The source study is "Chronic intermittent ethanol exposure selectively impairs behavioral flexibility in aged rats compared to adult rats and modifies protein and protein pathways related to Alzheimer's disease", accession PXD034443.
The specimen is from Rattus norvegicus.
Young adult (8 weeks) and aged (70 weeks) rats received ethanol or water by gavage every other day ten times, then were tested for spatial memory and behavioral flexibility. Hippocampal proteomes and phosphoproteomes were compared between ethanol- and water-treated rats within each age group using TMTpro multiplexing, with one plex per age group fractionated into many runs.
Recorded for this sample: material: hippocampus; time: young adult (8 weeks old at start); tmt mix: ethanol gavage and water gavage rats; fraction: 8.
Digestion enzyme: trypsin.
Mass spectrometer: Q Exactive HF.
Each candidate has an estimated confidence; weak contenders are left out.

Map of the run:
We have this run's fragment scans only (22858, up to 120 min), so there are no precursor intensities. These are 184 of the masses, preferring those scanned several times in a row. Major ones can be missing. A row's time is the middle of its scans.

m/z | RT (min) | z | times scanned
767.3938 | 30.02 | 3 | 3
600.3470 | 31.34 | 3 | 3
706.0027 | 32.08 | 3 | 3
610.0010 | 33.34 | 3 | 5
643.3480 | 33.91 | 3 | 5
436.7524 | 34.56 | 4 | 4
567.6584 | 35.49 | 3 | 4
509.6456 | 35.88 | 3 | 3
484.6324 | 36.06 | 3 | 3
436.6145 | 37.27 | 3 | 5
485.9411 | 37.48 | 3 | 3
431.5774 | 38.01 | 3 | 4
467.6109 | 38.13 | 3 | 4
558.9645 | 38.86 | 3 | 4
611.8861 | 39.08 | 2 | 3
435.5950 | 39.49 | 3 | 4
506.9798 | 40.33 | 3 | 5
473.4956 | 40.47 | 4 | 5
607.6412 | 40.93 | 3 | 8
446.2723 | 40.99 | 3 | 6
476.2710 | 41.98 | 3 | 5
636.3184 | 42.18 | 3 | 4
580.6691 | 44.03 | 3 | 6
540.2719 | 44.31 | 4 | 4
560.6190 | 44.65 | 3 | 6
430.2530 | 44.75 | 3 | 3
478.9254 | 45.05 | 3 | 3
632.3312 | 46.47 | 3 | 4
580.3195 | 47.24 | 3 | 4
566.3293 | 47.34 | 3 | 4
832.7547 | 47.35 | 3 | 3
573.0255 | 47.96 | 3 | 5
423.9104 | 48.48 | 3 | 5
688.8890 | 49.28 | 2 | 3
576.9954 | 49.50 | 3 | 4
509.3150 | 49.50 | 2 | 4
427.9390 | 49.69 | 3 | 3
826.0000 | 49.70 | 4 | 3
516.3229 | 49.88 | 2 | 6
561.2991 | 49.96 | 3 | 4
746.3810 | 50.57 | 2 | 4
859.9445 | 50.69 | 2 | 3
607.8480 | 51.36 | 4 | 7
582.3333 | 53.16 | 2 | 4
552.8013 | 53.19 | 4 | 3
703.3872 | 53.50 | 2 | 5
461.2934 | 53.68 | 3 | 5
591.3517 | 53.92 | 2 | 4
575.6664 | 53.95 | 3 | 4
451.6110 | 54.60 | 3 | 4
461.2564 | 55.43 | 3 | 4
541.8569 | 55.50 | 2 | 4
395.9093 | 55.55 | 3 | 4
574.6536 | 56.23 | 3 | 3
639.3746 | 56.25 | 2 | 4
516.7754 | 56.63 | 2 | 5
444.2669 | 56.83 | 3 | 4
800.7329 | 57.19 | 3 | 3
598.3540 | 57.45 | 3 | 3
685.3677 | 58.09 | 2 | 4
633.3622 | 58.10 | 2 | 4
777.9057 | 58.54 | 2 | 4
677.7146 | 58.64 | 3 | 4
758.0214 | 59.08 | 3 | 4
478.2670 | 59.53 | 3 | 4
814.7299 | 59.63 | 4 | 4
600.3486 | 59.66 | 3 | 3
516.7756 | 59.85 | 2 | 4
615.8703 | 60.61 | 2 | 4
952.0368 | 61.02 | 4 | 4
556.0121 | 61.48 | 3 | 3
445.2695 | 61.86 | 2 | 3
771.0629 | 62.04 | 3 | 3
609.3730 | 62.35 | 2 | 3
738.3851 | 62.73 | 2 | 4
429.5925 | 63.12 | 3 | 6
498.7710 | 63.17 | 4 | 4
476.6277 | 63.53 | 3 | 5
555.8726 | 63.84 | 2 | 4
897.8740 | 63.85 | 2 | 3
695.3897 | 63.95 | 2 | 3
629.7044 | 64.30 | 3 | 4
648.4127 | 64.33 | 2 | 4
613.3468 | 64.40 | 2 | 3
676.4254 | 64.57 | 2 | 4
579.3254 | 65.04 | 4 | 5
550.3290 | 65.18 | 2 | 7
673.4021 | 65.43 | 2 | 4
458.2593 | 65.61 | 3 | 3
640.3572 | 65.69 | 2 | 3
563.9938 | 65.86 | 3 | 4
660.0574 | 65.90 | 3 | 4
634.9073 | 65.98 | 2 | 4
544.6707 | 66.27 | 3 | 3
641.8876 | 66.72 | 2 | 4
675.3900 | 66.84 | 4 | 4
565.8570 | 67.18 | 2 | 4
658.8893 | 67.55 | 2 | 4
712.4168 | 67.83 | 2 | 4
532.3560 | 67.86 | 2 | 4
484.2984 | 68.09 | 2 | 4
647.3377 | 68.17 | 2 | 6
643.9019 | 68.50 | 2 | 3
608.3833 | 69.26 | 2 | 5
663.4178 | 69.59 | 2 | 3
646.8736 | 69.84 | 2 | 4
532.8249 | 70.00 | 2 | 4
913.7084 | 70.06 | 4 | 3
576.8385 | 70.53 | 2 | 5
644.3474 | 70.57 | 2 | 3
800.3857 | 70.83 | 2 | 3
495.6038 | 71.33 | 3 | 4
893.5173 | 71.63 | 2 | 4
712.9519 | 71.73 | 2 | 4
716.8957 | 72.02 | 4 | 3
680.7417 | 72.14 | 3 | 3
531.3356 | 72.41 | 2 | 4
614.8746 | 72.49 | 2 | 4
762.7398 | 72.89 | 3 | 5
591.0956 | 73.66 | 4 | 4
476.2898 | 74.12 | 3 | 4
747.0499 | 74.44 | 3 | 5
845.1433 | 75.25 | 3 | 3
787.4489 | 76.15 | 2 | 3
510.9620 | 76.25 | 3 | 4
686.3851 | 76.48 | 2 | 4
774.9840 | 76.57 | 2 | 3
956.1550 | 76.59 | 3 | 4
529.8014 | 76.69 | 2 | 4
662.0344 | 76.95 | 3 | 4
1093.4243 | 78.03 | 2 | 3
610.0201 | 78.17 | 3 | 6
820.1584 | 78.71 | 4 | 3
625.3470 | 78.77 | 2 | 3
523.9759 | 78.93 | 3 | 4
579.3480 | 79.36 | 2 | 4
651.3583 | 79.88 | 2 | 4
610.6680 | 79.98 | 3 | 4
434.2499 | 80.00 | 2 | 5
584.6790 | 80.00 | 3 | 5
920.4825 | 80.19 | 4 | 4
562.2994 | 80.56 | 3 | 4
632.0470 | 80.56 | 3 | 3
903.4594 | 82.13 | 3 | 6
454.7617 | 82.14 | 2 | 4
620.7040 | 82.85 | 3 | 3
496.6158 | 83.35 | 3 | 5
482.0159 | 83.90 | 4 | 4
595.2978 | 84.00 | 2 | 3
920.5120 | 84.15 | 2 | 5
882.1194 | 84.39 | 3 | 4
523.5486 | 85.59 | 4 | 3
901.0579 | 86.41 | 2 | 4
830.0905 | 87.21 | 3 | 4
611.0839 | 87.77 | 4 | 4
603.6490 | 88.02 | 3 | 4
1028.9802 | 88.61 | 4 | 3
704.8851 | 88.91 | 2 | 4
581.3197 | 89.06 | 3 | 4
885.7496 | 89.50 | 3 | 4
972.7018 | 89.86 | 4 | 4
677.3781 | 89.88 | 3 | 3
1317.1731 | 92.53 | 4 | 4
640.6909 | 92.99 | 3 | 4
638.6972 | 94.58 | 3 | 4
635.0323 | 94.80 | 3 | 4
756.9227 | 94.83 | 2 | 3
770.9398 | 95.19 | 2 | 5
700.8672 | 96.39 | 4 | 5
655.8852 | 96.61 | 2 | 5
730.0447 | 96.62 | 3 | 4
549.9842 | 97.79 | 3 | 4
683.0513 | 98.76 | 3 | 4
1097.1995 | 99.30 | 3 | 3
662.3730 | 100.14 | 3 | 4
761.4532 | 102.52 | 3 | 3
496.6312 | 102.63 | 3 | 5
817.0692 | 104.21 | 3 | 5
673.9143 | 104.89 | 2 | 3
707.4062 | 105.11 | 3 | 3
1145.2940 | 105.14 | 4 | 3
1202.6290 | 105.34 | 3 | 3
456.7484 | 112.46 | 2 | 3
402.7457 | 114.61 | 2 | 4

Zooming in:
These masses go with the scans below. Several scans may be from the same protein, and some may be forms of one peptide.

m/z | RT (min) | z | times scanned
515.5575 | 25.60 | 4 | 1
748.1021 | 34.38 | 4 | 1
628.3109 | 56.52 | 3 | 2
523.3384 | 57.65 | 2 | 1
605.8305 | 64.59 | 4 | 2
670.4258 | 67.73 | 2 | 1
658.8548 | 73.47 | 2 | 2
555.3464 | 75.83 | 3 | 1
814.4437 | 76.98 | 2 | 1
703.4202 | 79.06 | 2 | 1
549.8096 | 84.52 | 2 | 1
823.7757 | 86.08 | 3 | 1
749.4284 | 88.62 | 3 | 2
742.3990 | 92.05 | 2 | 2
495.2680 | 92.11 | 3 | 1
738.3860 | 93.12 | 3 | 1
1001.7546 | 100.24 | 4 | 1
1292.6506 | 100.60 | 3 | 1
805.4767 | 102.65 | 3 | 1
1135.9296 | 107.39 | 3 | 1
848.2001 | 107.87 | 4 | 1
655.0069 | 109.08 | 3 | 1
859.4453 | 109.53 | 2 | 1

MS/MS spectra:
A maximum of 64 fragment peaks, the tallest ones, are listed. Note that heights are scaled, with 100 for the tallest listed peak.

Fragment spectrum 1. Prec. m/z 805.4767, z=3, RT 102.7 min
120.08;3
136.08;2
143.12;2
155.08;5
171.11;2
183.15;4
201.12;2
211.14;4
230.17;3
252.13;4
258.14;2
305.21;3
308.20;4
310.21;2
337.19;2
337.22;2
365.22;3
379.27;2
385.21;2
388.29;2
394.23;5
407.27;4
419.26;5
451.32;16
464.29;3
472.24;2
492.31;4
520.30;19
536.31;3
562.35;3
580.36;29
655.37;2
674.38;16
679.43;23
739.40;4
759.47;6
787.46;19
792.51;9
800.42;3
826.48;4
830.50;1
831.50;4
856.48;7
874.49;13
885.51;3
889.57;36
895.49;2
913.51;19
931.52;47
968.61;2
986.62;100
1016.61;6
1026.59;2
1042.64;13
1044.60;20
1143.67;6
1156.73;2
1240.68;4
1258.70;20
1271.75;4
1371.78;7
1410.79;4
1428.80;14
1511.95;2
Annotation:
  451.32 y1 +K(tmtpro)
  580.36 y2 +E
  679.43 y3 +V
  792.51 y4 +L
  889.57 y5 +P
  986.62 y6 +P
  1156.73 y8 +LG
  1271.75 y9 +D
  419.26 b1 +(tmtpro)-N
  520.30 b2 +T
  674.38 b4 +PG
  787.46 b5 +L
  874.49 b6 +S
  931.52 b7 +G
  1044.60 b8 +L
  1143.67 b9 +V
  1258.70 b10 +D
  1371.78 b11 +L
  1428.80 b12 +G
  562.35 y2-18
  968.61 y6-18
  856.48 b6-18
  913.51 b7-18
  1026.59 b8-18
  1240.68 b10-18
  1410.79 b12-18
  492.31 a2
  759.47 a5
  1016.61 a8
  143.12 GL-28 internal
  155.08 PG internal
  171.11 GL internal
  183.15 PL-28 internal
  201.12 LS internal
  211.14 PL internal
  252.13 GPP internal
  258.14 GLS internal
  308.20 PPL internal
  310.21 PLV internal
  365.22 LGPP internal
  385.21 GLVD internal
  407.27 PPLV internal
  536.31 PPLVE internal
  305.21 intact tag
ID: (tmtpro)-NTPGLSGLVDLGPPLVEK(tmtpro) (0.99)

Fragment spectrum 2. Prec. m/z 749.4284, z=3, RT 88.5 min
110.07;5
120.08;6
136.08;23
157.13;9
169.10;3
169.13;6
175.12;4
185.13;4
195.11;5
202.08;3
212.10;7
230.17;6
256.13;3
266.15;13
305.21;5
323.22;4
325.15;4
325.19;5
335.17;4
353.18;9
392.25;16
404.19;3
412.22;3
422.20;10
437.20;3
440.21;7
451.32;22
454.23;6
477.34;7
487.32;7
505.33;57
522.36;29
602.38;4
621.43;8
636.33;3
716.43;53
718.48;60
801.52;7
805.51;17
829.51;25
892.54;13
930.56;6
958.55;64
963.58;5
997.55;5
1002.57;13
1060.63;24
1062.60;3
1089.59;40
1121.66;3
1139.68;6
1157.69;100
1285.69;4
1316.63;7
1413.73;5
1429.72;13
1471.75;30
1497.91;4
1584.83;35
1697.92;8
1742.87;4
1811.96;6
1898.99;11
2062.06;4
Annotation:
  451.32 y1 +K(tmtpro)
  522.36 y2 +A
  621.43 y3 +V
  718.48 y4 +P
  805.51 y5 +S
  892.54 y6 +S
  963.58 y7 +A
  1060.63 y8 +P
  1157.69 y9 +P
  392.25 b1 +(tmtpro)-S
  505.33 b2 +I
  602.38 b3 +P
  716.43 b4 +N
  829.51 b5 +L
  958.55 b6 +E
  1089.59 b7 +M
  1139.68 y9-18
  487.32 b2-18
  477.34 a2
  801.52 a5
  930.56 a6
  169.10 PA internal
  195.11 PP internal
  212.10 PN internal
  256.13 PAS internal
  266.15 PPA internal
  325.19 IPN internal
  353.18 PPAS internal
  440.21 PPASS internal
  454.23 PNLE internal
  305.21 intact tag
ID: (tmtpro)-SIPNLEMPPASSPVAK(tmtpro) (0.99)

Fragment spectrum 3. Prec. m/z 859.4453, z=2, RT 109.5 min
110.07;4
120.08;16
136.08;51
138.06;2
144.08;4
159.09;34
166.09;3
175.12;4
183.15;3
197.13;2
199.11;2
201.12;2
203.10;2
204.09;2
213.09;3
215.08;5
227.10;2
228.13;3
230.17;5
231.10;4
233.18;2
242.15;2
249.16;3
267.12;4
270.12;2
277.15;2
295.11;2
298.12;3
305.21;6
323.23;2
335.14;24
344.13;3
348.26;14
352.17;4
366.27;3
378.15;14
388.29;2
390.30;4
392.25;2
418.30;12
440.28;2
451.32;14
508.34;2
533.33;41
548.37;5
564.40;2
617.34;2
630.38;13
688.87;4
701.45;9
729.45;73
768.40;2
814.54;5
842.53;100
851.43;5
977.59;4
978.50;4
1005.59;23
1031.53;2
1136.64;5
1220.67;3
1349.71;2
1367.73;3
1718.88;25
Annotation:
  166.09 y1 +F
  352.17 y2 +W
  418.30 b1 +(tmtpro)-I
  533.33 b2 +D
  630.38 b3 +P
  729.45 b4 +V
  842.53 b5 +L
  1005.59 b6 +Y
  1136.64 b7 +M
  390.30 a1
  701.45 a4
  814.54 a5
  977.59 a6
  197.13 PV internal
  203.10 TE-28 internal
  213.09 DP internal
  231.10 TE internal
  249.16 LY-28 internal
  267.12 YM-28 internal
  277.15 LY internal
  295.11 YM internal
  120.08 imm. F
  136.08 imm. Y
  159.09 imm. W
  305.21 intact tag
ID: (tmtpro)-IDPVLYMTEWF (0.99)

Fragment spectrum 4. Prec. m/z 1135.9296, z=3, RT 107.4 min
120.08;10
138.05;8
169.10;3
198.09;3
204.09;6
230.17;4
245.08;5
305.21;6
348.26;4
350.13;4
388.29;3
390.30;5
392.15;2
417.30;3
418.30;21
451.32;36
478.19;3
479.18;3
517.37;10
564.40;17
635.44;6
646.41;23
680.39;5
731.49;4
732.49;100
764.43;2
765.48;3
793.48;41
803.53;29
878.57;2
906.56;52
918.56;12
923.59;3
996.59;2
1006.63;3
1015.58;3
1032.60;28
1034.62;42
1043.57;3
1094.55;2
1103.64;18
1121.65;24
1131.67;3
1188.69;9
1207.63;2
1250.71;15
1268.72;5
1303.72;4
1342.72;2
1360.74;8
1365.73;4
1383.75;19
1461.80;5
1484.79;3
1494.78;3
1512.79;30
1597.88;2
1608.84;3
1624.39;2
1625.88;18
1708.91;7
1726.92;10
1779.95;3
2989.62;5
Annotation:
  451.32 y1 +K(tmtpro)
  564.40 y2 +L
  635.44 y3 +A
  732.49 y4 +P
  803.53 y5 +A
  918.56 y6 +D
  1032.60 y7 +N
  1131.67 y8 +V
  1188.69 y9 +G
  1303.72 y10 +D
  1360.74 y11 +G
  1461.80 y12 +T
  1608.84 y13 +M(ox)
  418.30 b1 +(tmtpro)-I
  517.37 b2 +V
  646.41 b3 +E
  793.48 b4 +F
  906.56 b5 +L
  1034.62 b6 +Q
  1121.65 b7 +S
  1268.72 b8 +F
  1383.75 b9 +D
  1512.79 b10 +E
  1625.88 b11 +I
  1726.92 b12 +T
  1015.58 y7-17
  1342.72 y11-18
  1103.64 b7-18
  1250.71 b8-18
  1365.73 b9-18
  1494.78 b10-18
  1708.91 b12-18
  1779.95 b13-18
  390.30 a1
  765.48 a4
  878.57 a5
  1006.63 a6
  1484.79 a10
  1597.88 a11
  169.10 AP internal
  245.08 DE internal
  350.13 SFD internal
  392.15 FDE internal
  478.19 QSFD internal
  479.18 SFDE internal
  120.08 imm. F
  305.21 intact tag
ID: (tmtpro)-IVEFLQSFDEITAM(ox)TGDGVNDAPALK(tmtpro) (0.99)

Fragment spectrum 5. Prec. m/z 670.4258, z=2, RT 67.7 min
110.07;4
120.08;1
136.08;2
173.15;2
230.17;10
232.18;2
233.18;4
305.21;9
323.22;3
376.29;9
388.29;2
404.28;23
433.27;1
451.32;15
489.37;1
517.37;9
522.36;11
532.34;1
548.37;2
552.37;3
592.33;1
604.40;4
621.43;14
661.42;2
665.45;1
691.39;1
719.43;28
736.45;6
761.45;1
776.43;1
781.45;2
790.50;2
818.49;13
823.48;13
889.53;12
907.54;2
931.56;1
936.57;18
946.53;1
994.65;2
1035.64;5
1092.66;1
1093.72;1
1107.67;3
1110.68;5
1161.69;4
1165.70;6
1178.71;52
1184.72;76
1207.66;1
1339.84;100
Annotation:
  451.32 y1 +K(tmtpro)
  522.36 y2 +A
  621.43 y3 +V
  736.45 y4 +D
  823.48 y5 +S
  936.57 y6 +L
  404.28 b1 +(tmtpro)-V
  517.37 b2 +L
  604.40 b3 +S
  719.43 b4 +D
  818.49 b5 +V
  889.53 b6 +A
  376.29 a1
  489.37 a2
  790.50 a5
  661.42 precursor-18(2+)
  1339.84 precursor
  305.21 intact tag
ID: (tmtpro)-VLSDVAK(tmtpro) (0.99)

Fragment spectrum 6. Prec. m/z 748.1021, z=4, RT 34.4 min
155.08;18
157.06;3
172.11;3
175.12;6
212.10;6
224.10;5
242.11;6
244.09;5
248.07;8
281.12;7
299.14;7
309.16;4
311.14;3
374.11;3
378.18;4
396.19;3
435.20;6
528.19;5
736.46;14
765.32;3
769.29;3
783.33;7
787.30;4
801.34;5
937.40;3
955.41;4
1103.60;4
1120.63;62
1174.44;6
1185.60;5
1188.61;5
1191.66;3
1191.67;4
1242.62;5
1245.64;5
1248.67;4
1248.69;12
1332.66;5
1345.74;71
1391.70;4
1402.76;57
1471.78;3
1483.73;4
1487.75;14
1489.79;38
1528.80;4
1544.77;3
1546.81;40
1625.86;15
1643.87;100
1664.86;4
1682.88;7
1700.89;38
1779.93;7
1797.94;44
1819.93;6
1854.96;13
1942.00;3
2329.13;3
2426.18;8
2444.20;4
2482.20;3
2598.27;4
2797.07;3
Annotation:
  175.12 y1 +R
  736.46 y3 +K(tmtpro)E
  1120.63 y7
  1191.67 y8 +A
  1248.69 y9 +G
  1345.74 y10 +P
  1402.76 y11 +G
  1489.79 y12 +S
  1546.81 y13 +G
  1643.87 y14 +P
  1700.89 y15 +G
  1797.94 y16 +P
  1854.96 y17 +G
  1942.00 y18 +S
  2444.20 y24
  2598.27 y26 +PG
  248.07 b2 +SC(cam)
  787.30 b9
  1103.60 y7-17
  1471.78 y12-18
  1528.80 y13-18
  1625.86 y14-18
  1682.88 y15-18
  1779.93 y16-18
  2329.13 y23-18
  2426.18 y24-18
  374.11 b4-18
  528.19 b6-18
  769.29 b9-18
  1174.44 b14-18
  155.08 GP internal
  212.10 GPG internal
  224.10 SGP-18 internal
  242.11 SGP internal
  299.14 SGPG internal
  309.16 GPGP internal
  396.19 PGPGS internal
ID: SC(cam)SGPGPGSSSSSGPGPGSGPGAPTADK(tmtpro)ER (0.99)

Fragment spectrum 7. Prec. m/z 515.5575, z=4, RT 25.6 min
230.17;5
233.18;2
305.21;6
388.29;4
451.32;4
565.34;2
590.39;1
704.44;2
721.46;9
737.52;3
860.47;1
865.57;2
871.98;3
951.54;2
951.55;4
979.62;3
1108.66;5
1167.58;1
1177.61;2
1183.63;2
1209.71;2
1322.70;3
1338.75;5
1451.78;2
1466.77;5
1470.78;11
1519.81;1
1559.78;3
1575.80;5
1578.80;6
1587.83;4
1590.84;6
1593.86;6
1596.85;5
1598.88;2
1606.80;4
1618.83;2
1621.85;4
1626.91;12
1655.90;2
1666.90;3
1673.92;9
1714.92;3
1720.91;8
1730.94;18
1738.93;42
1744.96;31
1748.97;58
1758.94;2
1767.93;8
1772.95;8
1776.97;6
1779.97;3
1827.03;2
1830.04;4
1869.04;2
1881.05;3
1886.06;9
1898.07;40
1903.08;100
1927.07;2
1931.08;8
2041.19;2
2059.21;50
Annotation:
  451.32 y1 +K(tmtpro)
  721.46 y3 +NR
  951.55 y5 +TE
  1322.70 y8 +QNE
  737.52 b1 +(tmtpro)-K(tmtpro)
  865.57 b2 +Q
  979.62 b3 +N
  1108.66 b4 +E
  1209.71 b5 +T
  1338.75 b6 +E
  590.39 y2-17
  704.44 y3-17
  1177.61 y7-17
  2059.21 precursor
  305.21 intact tag
ID: (tmtpro)-K(tmtpro)QNETENRK(tmtpro) (0.90)

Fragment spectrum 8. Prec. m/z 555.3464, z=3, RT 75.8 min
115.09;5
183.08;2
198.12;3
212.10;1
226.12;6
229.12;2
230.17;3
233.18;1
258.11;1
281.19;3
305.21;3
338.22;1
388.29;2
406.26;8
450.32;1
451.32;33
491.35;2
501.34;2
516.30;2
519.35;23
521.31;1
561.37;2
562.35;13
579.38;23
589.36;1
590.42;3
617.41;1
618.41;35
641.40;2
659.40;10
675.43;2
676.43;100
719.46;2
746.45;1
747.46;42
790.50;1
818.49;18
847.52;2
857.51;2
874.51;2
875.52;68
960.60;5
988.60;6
Annotation:
  451.32 y1 +K(tmtpro)
  579.38 y2 +Q
  676.43 y3 +P
  406.26 b1 +(tmtpro)-T
  519.35 b2 +L
  618.41 b3 +V
  747.46 b4 +E
  818.49 b5 +A
  875.52 b6 +G
  988.60 b7 +L
  561.37 y2-18
  562.35 y2-17
  659.40 y3-17
  501.34 b2-18
  857.51 b6-18
  491.35 a2
  590.42 a3
  719.46 a4
  790.50 a5
  847.52 a6
  960.60 a7
  198.12 PQ-28 internal
  226.12 PQ internal
  229.12 VE internal
  258.11 EAG internal
  305.21 intact tag
ID: (tmtpro)-TLVEAGLPQK(tmtpro) (0.99)

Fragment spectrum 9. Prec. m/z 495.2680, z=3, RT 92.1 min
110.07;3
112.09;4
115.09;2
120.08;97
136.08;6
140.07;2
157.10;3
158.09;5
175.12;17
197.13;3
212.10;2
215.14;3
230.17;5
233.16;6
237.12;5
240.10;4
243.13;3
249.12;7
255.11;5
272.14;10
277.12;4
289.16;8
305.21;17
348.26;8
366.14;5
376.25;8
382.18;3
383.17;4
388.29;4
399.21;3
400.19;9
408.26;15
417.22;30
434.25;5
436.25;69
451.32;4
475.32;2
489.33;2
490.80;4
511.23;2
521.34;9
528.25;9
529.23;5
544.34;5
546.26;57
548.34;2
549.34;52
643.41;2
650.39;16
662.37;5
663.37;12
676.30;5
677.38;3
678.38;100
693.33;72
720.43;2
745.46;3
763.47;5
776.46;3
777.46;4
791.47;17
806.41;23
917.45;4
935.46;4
Annotation:
  175.12 y1 +R
  289.16 y2 +N
  417.22 y3 +Q
  546.26 y4 +E
  693.33 y5 +F
  806.41 y6 +L
  935.46 y7 +E
  436.25 b1 +(tmtpro)-M
  549.34 b2 +L
  678.38 b3 +E
  791.47 b4 +L
  158.09 y1-17
  272.14 y2-17
  399.21 y3-18
  400.19 y3-17
  528.25 y4-18
  529.23 y4-17
  676.30 y5-17
  917.45 y7-18
  408.26 a1
  521.34 a2
  650.39 a3
  763.47 a4
  215.14 LE-28 internal
  243.13 LE internal
  249.12 FE-28 internal
  277.12 FE internal
  112.09 imm. R-17
  120.08 imm. F
  305.21 intact tag
ID: (tmtpro)-MLELFEQNR (0.99)

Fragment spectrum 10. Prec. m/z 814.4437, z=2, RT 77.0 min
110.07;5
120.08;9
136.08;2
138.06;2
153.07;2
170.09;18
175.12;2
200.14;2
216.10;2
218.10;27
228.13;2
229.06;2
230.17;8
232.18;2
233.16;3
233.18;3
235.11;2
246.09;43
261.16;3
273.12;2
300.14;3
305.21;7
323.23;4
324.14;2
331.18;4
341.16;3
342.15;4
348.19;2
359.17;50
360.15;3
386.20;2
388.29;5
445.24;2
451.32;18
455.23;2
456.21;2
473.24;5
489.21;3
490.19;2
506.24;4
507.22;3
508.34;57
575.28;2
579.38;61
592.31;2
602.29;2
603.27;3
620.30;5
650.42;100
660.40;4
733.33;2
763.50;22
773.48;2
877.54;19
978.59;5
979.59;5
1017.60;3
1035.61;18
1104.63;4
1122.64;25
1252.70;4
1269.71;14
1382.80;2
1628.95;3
Annotation:
  451.32 y1 +K(tmtpro)
  508.34 y2 +G
  579.38 y3 +A
  650.42 y4 +A
  763.50 y5 +I
  877.54 y6 +N
  978.59 y7 +T
  1035.61 y8 +G
  1122.64 y9 +S
  1269.71 y10 +F
  1382.80 y11 +L
  246.09 b2 +NM
  359.17 b3 +L
  506.24 b4 +F
  1017.60 y8-18
  1104.63 y9-18
  229.06 b2-17
  341.16 b3-18
  342.15 b3-17
  489.21 b4-17
  733.33 b7-18
  218.10 a2
  331.18 a3
  200.14 NI-28 internal
  216.10 TN internal
  228.13 NI internal
  233.16 LF-28 internal
  235.11 FS internal
  261.16 LF internal
  273.12 GTN internal
  348.19 LFS internal
  360.15 SGTN internal
  386.20 GTNI internal
  120.08 imm. F
  305.21 intact tag
  979.59 y7 isotope
ID: NMLFSGTNIAAGK(tmtpro) (0.99)

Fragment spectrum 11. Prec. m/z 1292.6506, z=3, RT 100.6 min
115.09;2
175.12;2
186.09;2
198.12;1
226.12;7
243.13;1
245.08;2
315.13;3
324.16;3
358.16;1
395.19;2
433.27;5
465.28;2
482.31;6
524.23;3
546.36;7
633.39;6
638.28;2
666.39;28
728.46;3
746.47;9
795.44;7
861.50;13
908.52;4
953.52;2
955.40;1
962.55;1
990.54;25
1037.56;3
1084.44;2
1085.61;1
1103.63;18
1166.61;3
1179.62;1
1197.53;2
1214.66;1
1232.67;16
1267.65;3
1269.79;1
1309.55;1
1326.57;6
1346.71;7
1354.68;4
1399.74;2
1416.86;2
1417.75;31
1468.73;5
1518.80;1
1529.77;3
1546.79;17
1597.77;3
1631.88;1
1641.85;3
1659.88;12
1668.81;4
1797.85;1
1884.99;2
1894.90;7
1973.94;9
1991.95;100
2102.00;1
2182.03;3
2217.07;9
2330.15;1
Annotation:
  175.12 y1 +R
  482.31 y4 +PPL
  666.39 y6 +PS
  795.44 y7 +E
  908.52 y8 +L
  1037.56 y9 +E
  1166.61 y10 +E
  1267.65 y11 +T
  1354.68 y12 +S
  1468.73 y13 +N
  1597.77 y14 +E
  1668.81 y15 +A
  1797.85 y16 +E
  1894.90 y17 +P
  1991.95 y18 +P
  2217.07 y20 +PQ
  2330.15 y21 +L
  433.27 b1 +(tmtpro)-Q
  546.36 b2 +I
  633.39 b3 +S
  746.47 b4 +I
  861.50 b5 +D
  990.54 b6 +E
  1103.63 b7 +L
  1232.67 b8 +E
  1346.71 b9 +N
  1417.75 b10 +A
  1546.79 b11 +E
  1659.88 b12 +L
  1884.99 b14 +PQ
  465.28 y4-17
  1973.94 y18-18
  2102.00 y19-18
  728.46 b4-18
  1085.61 b7-18
  1214.66 b8-18
  1399.74 b10-18
  1529.77 b11-17
  1641.85 b12-18
  962.55 a6
  1518.80 a11
  1631.88 a12
  186.09 NA internal
  198.12 PQ-28 internal
  226.12 PQ internal
  243.13 EL internal
  245.08 DE internal
  315.13 ENA internal
  324.16 PPE internal
  358.16 IDE internal
  395.19 PPEA internal
  524.23 PPEAE internal
  638.28 PPEAEN internal
ID: (tmtpro)-QISIDELENAELPQPPEAENSTEELEPSPPLR (0.99)

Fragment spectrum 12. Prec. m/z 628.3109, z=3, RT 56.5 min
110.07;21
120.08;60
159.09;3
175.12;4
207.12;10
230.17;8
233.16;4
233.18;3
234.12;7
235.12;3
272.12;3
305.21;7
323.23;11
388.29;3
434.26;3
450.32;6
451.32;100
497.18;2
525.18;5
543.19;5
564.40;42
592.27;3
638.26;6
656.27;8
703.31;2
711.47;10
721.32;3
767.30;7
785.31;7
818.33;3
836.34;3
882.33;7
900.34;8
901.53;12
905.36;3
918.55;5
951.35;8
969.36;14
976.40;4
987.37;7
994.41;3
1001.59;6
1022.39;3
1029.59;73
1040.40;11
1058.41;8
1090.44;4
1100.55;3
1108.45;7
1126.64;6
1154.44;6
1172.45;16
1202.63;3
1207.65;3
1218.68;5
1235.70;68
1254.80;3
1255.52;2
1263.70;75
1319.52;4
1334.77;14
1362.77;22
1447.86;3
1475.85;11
Annotation:
  451.32 y1 +K(tmtpro)
  564.40 y2 +I
  711.47 y3 +F
  543.19 b4
  656.27 b5 +L
  785.31 b6 +E
  900.34 b7 +D
  987.37 b8 +S
  1058.41 b9 +A
  1172.45 b10 +N
  1319.52 b11 +F
  525.18 b4-18
  592.27 b5-64
  638.26 b5-18
  721.32 b6-64
  767.30 b6-18
  836.34 b7-64
  882.33 b7-18
  969.36 b8-18
  994.41 b9-64
  1040.40 b9-18
  1108.45 b10-64
  1154.44 b10-18
  1255.52 b11-64
  110.07 imm. H
  120.08 imm. F
  305.21 intact tag
ID: EEM(ox)HLEDSANFIK(tmtpro) (0.90); alternatively EEMH(ox)LEDSANFIK(tmtpro) (0.05)
Positional isomers that this scan does not fully resolve.

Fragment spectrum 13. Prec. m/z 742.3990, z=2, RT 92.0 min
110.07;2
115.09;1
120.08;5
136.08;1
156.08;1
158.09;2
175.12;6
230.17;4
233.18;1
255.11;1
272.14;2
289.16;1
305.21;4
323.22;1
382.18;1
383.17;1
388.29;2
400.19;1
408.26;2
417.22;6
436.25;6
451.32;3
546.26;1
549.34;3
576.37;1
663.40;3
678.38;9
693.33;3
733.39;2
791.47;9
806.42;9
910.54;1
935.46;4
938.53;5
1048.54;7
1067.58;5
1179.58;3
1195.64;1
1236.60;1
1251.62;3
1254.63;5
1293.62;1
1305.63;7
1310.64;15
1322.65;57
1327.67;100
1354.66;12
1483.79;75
Same neutral mass as scan 9, in a different charge state and at about the same time. The peaks in common include scan 9's b4, y1, y2, y3, y4, y5, y6 and y7.
Annotation:
  175.12 y1 +R
  289.16 y2 +N
  417.22 y3 +Q
  546.26 y4 +E
  693.33 y5 +F
  806.42 y6 +L
  935.46 y7 +E
  1048.54 y8 +L
  436.25 b1 +(tmtpro)-M
  549.34 b2 +L
  678.38 b3 +E
  791.47 b4 +L
  938.53 b5 +F
  1067.58 b6 +E
  1195.64 b7 +Q
  158.09 y1-17
  272.14 y2-17
  400.19 y3-17
  408.26 a1
  910.54 a5
  733.39 precursor-18(2+)
  1483.79 precursor
  120.08 imm. F
  305.21 intact tag
ID: (tmtpro)-MLELFEQNR (0.99)

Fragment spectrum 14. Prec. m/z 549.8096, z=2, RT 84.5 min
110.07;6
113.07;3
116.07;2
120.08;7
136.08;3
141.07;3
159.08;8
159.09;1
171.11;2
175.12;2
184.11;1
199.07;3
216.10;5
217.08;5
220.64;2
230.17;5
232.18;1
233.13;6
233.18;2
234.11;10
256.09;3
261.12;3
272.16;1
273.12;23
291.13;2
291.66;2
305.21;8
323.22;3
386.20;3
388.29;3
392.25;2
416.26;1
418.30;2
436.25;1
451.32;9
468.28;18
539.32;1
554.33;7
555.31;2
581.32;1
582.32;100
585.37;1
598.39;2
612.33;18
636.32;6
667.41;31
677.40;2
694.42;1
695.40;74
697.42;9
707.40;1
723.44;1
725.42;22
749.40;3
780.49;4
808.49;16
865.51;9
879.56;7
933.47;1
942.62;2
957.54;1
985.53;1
Annotation:
  234.11 y2 +TN
  291.13 y3 +G
  468.28 b1 +(tmtpro)-Y
  582.32 b2 +N
  695.40 b3 +I
  808.49 b4 +L
  865.51 b5 +G
  216.10 y2-18
  217.08 y2-17
  273.12 y3-18
  386.20 y4-18
  677.40 b3-18
  554.33 a2
  667.41 a3
  780.49 a4
  141.07 GT-18 internal
  159.08 GT internal
  171.11 LG internal
  272.16 LGT internal
  136.08 imm. Y
  305.21 intact tag
ID: (tmtpro)-YNILGTN (0.90)

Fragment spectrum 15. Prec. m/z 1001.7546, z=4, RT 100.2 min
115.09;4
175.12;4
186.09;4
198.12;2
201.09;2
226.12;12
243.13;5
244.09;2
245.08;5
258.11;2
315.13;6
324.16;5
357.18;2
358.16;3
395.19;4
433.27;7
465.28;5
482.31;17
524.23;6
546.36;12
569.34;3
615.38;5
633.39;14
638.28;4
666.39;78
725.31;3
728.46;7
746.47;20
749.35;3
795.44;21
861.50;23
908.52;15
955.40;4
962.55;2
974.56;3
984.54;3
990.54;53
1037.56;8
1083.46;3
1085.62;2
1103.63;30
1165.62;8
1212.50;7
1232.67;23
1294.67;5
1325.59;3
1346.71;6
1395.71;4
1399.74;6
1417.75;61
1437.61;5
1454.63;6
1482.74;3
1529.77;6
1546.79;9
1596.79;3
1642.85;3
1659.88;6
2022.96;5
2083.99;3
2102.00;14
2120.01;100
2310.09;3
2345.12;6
Annotation:
  175.12 y1 +R
  482.31 y4 +PPL
  569.34 y5 +S
  666.39 y6 +P
  795.44 y7 +E
  908.52 y8 +L
  1037.56 y9 +E
  1165.62 y10 +Q
  1294.67 y11 +E
  1395.71 y12 +T
  1482.74 y13 +S
  1596.79 y14 +N
  2022.96 y18
  2120.01 y19 +P
  2345.12 y21 +PQ
  433.27 b1 +(tmtpro)-Q
  546.36 b2 +I
  633.39 b3 +S
  746.47 b4 +I
  861.50 b5 +D
  990.54 b6 +E
  1103.63 b7 +L
  1232.67 b8 +E
  1346.71 b9 +N
  1417.75 b10 +A
  1546.79 b11 +E
  1659.88 b12 +L
  465.28 y4-17
  2102.00 y19-18
  615.38 b3-18
  728.46 b4-18
  1085.62 b7-18
  1399.74 b10-18
  1529.77 b11-17
  1642.85 b12-17
  962.55 a6
  186.09 NA internal
  198.12 PQ-28 internal
  201.09 AE internal
  226.12 PQ internal
  243.13 EL internal
  244.09 EN internal
  245.08 DE internal
  258.11 EQ internal
  315.13 ENA internal
  324.16 PPE internal
  357.18 LEN internal
  358.16 IDE internal
  395.19 PPEA internal
  524.23 PPEAE internal
  638.28 PPEAEN internal
ID: (tmtpro)-QISIDELENAELPQPPEAENSTEQELEPSPPLR (0.99)

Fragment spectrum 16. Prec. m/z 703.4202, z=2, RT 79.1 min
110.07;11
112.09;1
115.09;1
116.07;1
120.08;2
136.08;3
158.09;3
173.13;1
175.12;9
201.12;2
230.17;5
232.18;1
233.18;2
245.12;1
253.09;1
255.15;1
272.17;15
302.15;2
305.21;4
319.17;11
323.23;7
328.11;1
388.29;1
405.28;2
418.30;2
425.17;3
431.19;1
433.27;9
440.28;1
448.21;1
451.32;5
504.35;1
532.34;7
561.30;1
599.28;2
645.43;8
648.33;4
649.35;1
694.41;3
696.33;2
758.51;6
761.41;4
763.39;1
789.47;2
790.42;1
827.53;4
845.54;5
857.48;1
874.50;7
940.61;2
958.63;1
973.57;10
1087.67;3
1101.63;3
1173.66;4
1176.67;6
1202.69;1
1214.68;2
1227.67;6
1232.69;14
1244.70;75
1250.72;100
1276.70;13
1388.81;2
Annotation:
  175.12 y1 +R
  319.17 y3 +GS
  448.21 y4 +E
  561.30 y5 +L
  648.33 y6 +S
  761.41 y7 +L
  874.50 y8 +L
  973.57 y9 +V
  433.27 b1 +(tmtpro)-Q
  532.34 b2 +V
  645.43 b3 +L
  758.51 b4 +L
  845.54 b5 +S
  958.63 b6 +L
  1087.67 b7 +E
  158.09 y1-17
  245.12 y2-17
  302.15 y3-17
  431.19 y4-17
  857.48 y8-17
  827.53 b5-18
  940.61 b6-18
  405.28 a1
  504.35 a2
  694.41 precursor-18(2+)
  112.09 imm. R-17
  305.21 intact tag
ID: (tmtpro)-QVLLSLEGSR (0.99)

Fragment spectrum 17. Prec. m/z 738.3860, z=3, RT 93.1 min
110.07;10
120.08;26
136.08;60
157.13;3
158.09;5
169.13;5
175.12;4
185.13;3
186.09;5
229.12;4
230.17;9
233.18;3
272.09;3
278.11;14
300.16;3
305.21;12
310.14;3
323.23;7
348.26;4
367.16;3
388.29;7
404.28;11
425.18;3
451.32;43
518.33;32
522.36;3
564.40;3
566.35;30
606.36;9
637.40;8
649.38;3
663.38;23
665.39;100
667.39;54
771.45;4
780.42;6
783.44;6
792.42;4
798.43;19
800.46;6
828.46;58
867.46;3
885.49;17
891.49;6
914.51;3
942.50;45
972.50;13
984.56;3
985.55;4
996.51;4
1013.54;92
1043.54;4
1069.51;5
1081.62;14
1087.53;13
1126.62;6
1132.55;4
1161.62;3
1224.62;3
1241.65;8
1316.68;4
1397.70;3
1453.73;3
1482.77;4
Annotation:
  451.32 y1 +K(tmtpro)
  566.35 y2 +D
  667.39 y3 +T
  798.43 y4 +M
  972.50 y6 +SS
  1087.53 y7 +D
  404.28 b1 +(tmtpro)-V
  518.33 b2 +N
  665.39 b3 +F
  828.46 b4 +Y
  942.50 b5 +N
  1013.54 b6 +A
  1126.62 b7 +L
  1241.65 b8 +D
  649.38 y3-18
  780.42 y4-18
  867.46 y5-18
  1069.51 y7-18
  996.51 b6-17
  1224.62 b8-17
  1397.70 b10-18
  637.40 a3
  800.46 a4
  914.51 a5
  985.55 a6
  157.13 AL-28 internal
  158.09 NA-28 internal
  185.13 AL internal
  186.09 NA internal
  229.12 LD internal
  278.11 YN internal
  300.16 ALD internal
  425.18 NFY internal
  120.08 imm. F
  136.08 imm. Y
  305.21 intact tag
ID: (tmtpro)-VNFYNALDSSMTDK(tmtpro) (0.99)

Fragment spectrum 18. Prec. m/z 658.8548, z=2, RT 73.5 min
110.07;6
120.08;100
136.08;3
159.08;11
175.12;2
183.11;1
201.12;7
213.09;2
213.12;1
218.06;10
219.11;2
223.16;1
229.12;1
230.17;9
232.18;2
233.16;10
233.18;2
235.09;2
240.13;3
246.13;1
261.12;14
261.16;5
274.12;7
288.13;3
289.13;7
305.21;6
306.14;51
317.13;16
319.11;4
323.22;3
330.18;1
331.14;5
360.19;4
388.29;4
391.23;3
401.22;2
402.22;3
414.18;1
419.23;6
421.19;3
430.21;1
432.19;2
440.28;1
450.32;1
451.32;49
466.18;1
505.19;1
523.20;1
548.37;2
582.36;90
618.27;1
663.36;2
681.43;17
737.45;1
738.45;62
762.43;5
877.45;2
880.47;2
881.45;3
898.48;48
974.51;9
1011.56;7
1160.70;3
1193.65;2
Annotation:
  451.32 y1 +K(tmtpro)
  582.36 y2 +M
  681.43 y3 +V
  738.45 y4 +G
  898.48 y5 +C(cam)
  1011.56 y6 +L
  159.08 b2 +SA
  306.14 b3 +F
  419.23 b4 +L
  881.45 y5-17
  288.13 b3-18
  401.22 b4-18
  618.27 b6-18
  391.23 a4
  218.06 C(cam)G internal
  219.11 AF internal
  233.16 FL-28 internal
  246.13 LC(cam)-28 internal
  261.16 FL internal
  274.12 LC(cam) internal
  317.13 C(cam)GV internal
  331.14 LC(cam)G internal
  421.19 FLC(cam) internal
  430.21 LC(cam)GV internal
  120.08 imm. F
  305.21 intact tag
ID: SAFLC(cam)GVMK(tmtpro) (0.99)

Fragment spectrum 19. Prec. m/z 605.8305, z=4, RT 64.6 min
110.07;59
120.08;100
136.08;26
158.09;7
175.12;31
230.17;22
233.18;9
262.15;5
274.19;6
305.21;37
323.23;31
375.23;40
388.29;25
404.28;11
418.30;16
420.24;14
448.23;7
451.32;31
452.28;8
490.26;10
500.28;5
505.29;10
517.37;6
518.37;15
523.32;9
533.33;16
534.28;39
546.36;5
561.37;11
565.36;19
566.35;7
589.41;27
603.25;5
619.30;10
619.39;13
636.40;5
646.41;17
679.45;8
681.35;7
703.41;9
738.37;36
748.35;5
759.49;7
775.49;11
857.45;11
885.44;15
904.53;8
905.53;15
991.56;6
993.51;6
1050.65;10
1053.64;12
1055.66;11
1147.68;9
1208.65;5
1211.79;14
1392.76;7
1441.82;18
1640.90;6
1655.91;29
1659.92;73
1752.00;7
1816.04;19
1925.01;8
Annotation: none made
ID: unidentified
A peptide near this m/z would explain some peaks: (tmtpro)-FALK(tmtpro)EEDISR, charge 3, m/z 606.02; its peaks: y1 175.12, y2 262.15, y3 375.23, y4 490.26, b2 523.32, y5 619.30, b3 636.40, y6 748.35, b7 1441.82

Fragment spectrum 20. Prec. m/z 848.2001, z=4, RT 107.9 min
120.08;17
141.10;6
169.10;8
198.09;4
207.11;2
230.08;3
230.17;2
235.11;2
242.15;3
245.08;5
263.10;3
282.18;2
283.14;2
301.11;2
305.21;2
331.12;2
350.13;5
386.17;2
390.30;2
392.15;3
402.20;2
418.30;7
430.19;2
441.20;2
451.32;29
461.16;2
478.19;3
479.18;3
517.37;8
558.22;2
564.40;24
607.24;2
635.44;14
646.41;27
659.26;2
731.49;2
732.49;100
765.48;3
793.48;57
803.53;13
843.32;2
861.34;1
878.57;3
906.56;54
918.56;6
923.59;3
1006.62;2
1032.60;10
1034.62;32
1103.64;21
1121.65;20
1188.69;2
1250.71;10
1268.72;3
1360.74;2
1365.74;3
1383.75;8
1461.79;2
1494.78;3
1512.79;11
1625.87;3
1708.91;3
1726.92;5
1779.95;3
Relative to scan 4, this peptide measures about 16.00 Da lighter. Shared peaks include scan 4's y3, y4, y5, y6, y7, y9, y11 and y12.
Annotation:
  451.32 y1 +K(tmtpro)
  564.40 y2 +L
  635.44 y3 +A
  732.49 y4 +P
  803.53 y5 +A
  918.56 y6 +D
  1032.60 y7 +N
  1188.69 y9 +GV
  1360.74 y11 +GD
  1461.79 y12 +T
  418.30 b1 +(tmtpro)-I
  517.37 b2 +V
  646.41 b3 +E
  793.48 b4 +F
  906.56 b5 +L
  1034.62 b6 +Q
  1121.65 b7 +S
  1268.72 b8 +F
  1383.75 b9 +D
  1512.79 b10 +E
  1625.87 b11 +I
  1726.92 b12 +T
  1103.64 b7-18
  1250.71 b8-18
  1365.74 b9-18
  1494.78 b10-18
  1708.91 b12-18
  1779.95 b13-18
  390.30 a1
  765.48 a4
  878.57 a5
  1006.62 a6
  141.10 AP-28 internal
  169.10 AP internal
  207.11 SF-28 internal
  230.08 ND internal
  235.11 SF internal
  242.15 LQ internal
  245.08 DE internal
  263.10 FD internal
  282.18 PAL internal
  301.11 NDA internal
  331.12 TGDG internal
  350.13 SFD internal
  386.17 DGVN internal
  392.15 FDE internal
  478.19 QSFD internal
  479.18 SFDE internal
  120.08 imm. F
  305.21 intact tag
ID: (tmtpro)-IVEFLQSFDEITAMTGDGVNDAPALK(tmtpro) (0.99)

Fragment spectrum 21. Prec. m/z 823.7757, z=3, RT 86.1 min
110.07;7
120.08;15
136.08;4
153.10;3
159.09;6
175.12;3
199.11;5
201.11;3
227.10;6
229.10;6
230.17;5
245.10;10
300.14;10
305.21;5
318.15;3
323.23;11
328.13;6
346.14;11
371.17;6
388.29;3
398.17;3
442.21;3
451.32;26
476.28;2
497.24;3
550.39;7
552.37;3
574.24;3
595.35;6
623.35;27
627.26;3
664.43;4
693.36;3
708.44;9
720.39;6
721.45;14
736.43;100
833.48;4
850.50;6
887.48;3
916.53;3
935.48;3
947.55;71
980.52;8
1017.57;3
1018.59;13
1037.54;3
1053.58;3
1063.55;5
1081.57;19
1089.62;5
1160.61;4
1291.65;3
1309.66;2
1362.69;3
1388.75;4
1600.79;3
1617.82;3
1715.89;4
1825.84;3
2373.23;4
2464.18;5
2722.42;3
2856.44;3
Annotation:
  451.32 y1 +K(tmtpro)
  550.39 y2 +V
  664.43 y3 +N
  721.45 y4 +G
  850.50 y5 +E
  947.55 y6 +P
  1018.59 y7 +A
  1089.62 y8 +A
  1388.75 y11 +PMA
  476.28 b3 +(tmtpro)-GGG
  623.35 b4 +F
  736.43 b5 +L
  833.48 b6 +P
  980.52 b7 +M(ox)
  1081.57 b8 +T
  1309.66 b10 +PM
  1715.89 y14-18
  916.53 b7-64
  1017.57 b8-64
  1063.55 b8-18
  1160.61 b9-18
  1291.65 b10-18
  1362.69 b11-18
  595.35 a4
  708.44 a5
  1053.58 a8
  199.11 TP internal
  201.11 PM-28 internal
  227.10 PE internal
  229.10 PM internal
  245.10 PM(ox) internal
  300.14 PMA internal
  328.13 PM(ox)T-18 internal
  346.14 PM(ox)T internal
  371.17 PMAA internal
  398.17 PEGN internal
  442.21 PMAAA internal
  497.24 PEGNV internal
  574.24 PM(ox)TPM internal
  120.08 imm. F
  305.21 intact tag
ID: (tmtpro)-GGGFLPM(ox)TPMAAAPEGNVK(tmtpro) (0.99)

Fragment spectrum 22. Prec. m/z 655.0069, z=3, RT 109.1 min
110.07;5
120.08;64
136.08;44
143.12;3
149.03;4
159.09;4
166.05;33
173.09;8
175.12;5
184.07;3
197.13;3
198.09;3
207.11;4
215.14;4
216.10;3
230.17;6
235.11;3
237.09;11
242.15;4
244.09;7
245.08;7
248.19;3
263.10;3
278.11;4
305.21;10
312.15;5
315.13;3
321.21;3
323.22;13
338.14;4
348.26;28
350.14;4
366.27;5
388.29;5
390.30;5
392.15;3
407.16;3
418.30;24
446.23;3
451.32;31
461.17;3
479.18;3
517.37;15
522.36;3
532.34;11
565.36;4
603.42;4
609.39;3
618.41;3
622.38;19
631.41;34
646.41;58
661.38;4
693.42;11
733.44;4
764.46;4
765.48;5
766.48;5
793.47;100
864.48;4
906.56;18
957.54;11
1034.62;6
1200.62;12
Relative to scan 4, the neutral mass is about 1442.77 Da lighter. Recurring here: that scan's b1, b2, b3, b4, b5 and b6.
Annotation:
  166.05 y1 +M(ox)
  237.09 y2 +A
  338.14 y3 +T
  418.30 b1 +(tmtpro)-I
  517.37 b2 +V
  646.41 b3 +E
  793.47 b4 +F
  906.56 b5 +L
  1034.62 b6 +Q
  173.09 y2-64
  390.30 a1
  618.41 a3
  765.48 a4
  197.13 IT-18 internal
  198.09 QS-18 internal
  207.11 SF-28 internal
  215.14 IT internal
  216.10 QS internal
  235.11 SF internal
  242.15 LQ internal
  245.08 DE internal
  263.10 FD internal
  350.14 SFD internal
  392.15 FDE internal
  479.18 SFDE internal
  120.08 imm. F
  305.21 intact tag
ID: (tmtpro)-IVEFLQSFDEITAM(ox) (0.99)

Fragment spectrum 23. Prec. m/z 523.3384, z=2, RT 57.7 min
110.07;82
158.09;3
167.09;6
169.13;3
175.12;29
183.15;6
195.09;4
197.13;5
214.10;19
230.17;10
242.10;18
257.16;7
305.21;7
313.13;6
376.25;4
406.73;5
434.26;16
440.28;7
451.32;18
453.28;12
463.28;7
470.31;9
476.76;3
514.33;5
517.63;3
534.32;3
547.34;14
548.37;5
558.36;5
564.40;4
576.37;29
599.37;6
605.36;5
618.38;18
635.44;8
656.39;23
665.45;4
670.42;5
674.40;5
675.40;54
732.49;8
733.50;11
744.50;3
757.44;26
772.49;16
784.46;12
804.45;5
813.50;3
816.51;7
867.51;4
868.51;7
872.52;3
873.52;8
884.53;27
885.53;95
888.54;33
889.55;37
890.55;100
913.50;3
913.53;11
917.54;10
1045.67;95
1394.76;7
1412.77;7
Annotation:
  175.12 y1 +R
  470.31 y4 +PVV
  670.42 y6 +SL
  376.25 b1 +(tmtpro)-A
  463.28 b2 +S
  576.37 b3 +L
  772.49 b5 +PV
  158.09 y1-17
  257.16 y2-17
  453.28 y4-17
  558.36 b3-18
  548.37 a3
  744.50 a5
  514.33 precursor-18(2+)
  1045.67 precursor
  305.21 intact tag
ID: (tmtpro)-ASLPVVR (0.90)

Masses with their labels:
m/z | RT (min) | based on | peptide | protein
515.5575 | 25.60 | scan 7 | (tmtpro)-K(tmtpro)QNETENRK(tmtpro) | Itpr1
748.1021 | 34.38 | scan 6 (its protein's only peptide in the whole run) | SC(cam)SGPGPGSSSSSGPGPGSGPGAPTADK(tmtpro)ER | Abtb3 (rests on one peptide)
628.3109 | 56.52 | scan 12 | EEM(ox)HLEDSANFIK(tmtpro) (site uncertain) | Atp2a2
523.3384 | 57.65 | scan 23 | (tmtpro)-ASLPVVR | Similar to KIAA1217 (Predicted), isoform CRA_b (A6JMB2)
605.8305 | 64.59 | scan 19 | unassigned | -
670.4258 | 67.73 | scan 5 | (tmtpro)-VLSDVAK(tmtpro) | Itpr1
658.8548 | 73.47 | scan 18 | SAFLC(cam)GVMK(tmtpro) | Hnrnpr
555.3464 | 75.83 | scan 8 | (tmtpro)-TLVEAGLPQK(tmtpro) | Hnrnpr
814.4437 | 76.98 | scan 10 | NMLFSGTNIAAGK(tmtpro) | Atp2a2 (or a close relative)
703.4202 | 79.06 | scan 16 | (tmtpro)-QVLLSLEGSR | Cspg4
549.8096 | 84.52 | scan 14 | (tmtpro)-YNILGTN | Hnrnpu
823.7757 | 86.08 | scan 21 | (tmtpro)-GGGFLPM(ox)TPMAAAPEGNVK(tmtpro) | Itpr1
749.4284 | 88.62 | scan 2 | (tmtpro)-SIPNLEMPPASSPVAK(tmtpro) | Similar to KIAA1217 (Predicted), isoform CRA_b (A6JMB2)
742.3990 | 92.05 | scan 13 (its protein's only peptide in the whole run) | (tmtpro)-MLELFEQNR | Tk2 (rests on one peptide)
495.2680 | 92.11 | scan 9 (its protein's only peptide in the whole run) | (tmtpro)-MLELFEQNR | Tk2 (rests on one peptide)
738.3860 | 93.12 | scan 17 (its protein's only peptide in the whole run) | (tmtpro)-VNFYNALDSSMTDK(tmtpro) | Bltp1 (rests on one peptide)
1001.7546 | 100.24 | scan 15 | (tmtpro)-QISIDELENAELPQPPEAENSTEQELEPSPPLR | Itpr1
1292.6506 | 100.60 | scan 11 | (tmtpro)-QISIDELENAELPQPPEAENSTEELEPSPPLR | a variant or close relative of Itpr1
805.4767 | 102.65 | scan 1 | (tmtpro)-NTPGLSGLVDLGPPLVEK(tmtpro) | Similar to KIAA1217 (Predicted), isoform CRA_b (A6JMB2)
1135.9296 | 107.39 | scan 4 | (tmtpro)-IVEFLQSFDEITAM(ox)TGDGVNDAPALK(tmtpro) | Atp2a2
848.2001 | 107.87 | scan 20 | (tmtpro)-IVEFLQSFDEITAMTGDGVNDAPALK(tmtpro) | Atp2a2
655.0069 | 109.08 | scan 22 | (tmtpro)-IVEFLQSFDEITAM(ox) | Atp2a2
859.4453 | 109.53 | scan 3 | (tmtpro)-IDPVLYMTEWF | Tbc1d10b

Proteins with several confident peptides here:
- Scans 1, 2 and 23: 3 peptides of Similar to KIAA1217 (Predicted), isoform CRA_b (RGD1563437_predicted, A6JMB2). These scans cover residues 88-94, 446-463 and 865-880 of its 1052 residues.
- Scans 4, 10, 12, 20 and 22: 4 peptides of Sarcoplasmic/endoplasmic reticulum calcium ATPase 2 (Atp2a2, P11507). These scans cover residues 206-218, 573-585 and 686-711 of its 1043 residues. 1 of the peptides could also come from a close relative.
- Scans 5, 7, 11, 15 and 21: 5 peptides of Inositol 1,4,5-trisphosphate-gated calcium channel ITPR1 (Itpr1, P29994) or of its close relatives.
- Scans 8 and 18: 2 peptides of Heterogeneous nuclear ribonucleoprotein Q (Hnrnpr, Q566E4). These scans cover residues 32-41 and 95-103 of its 632 residues.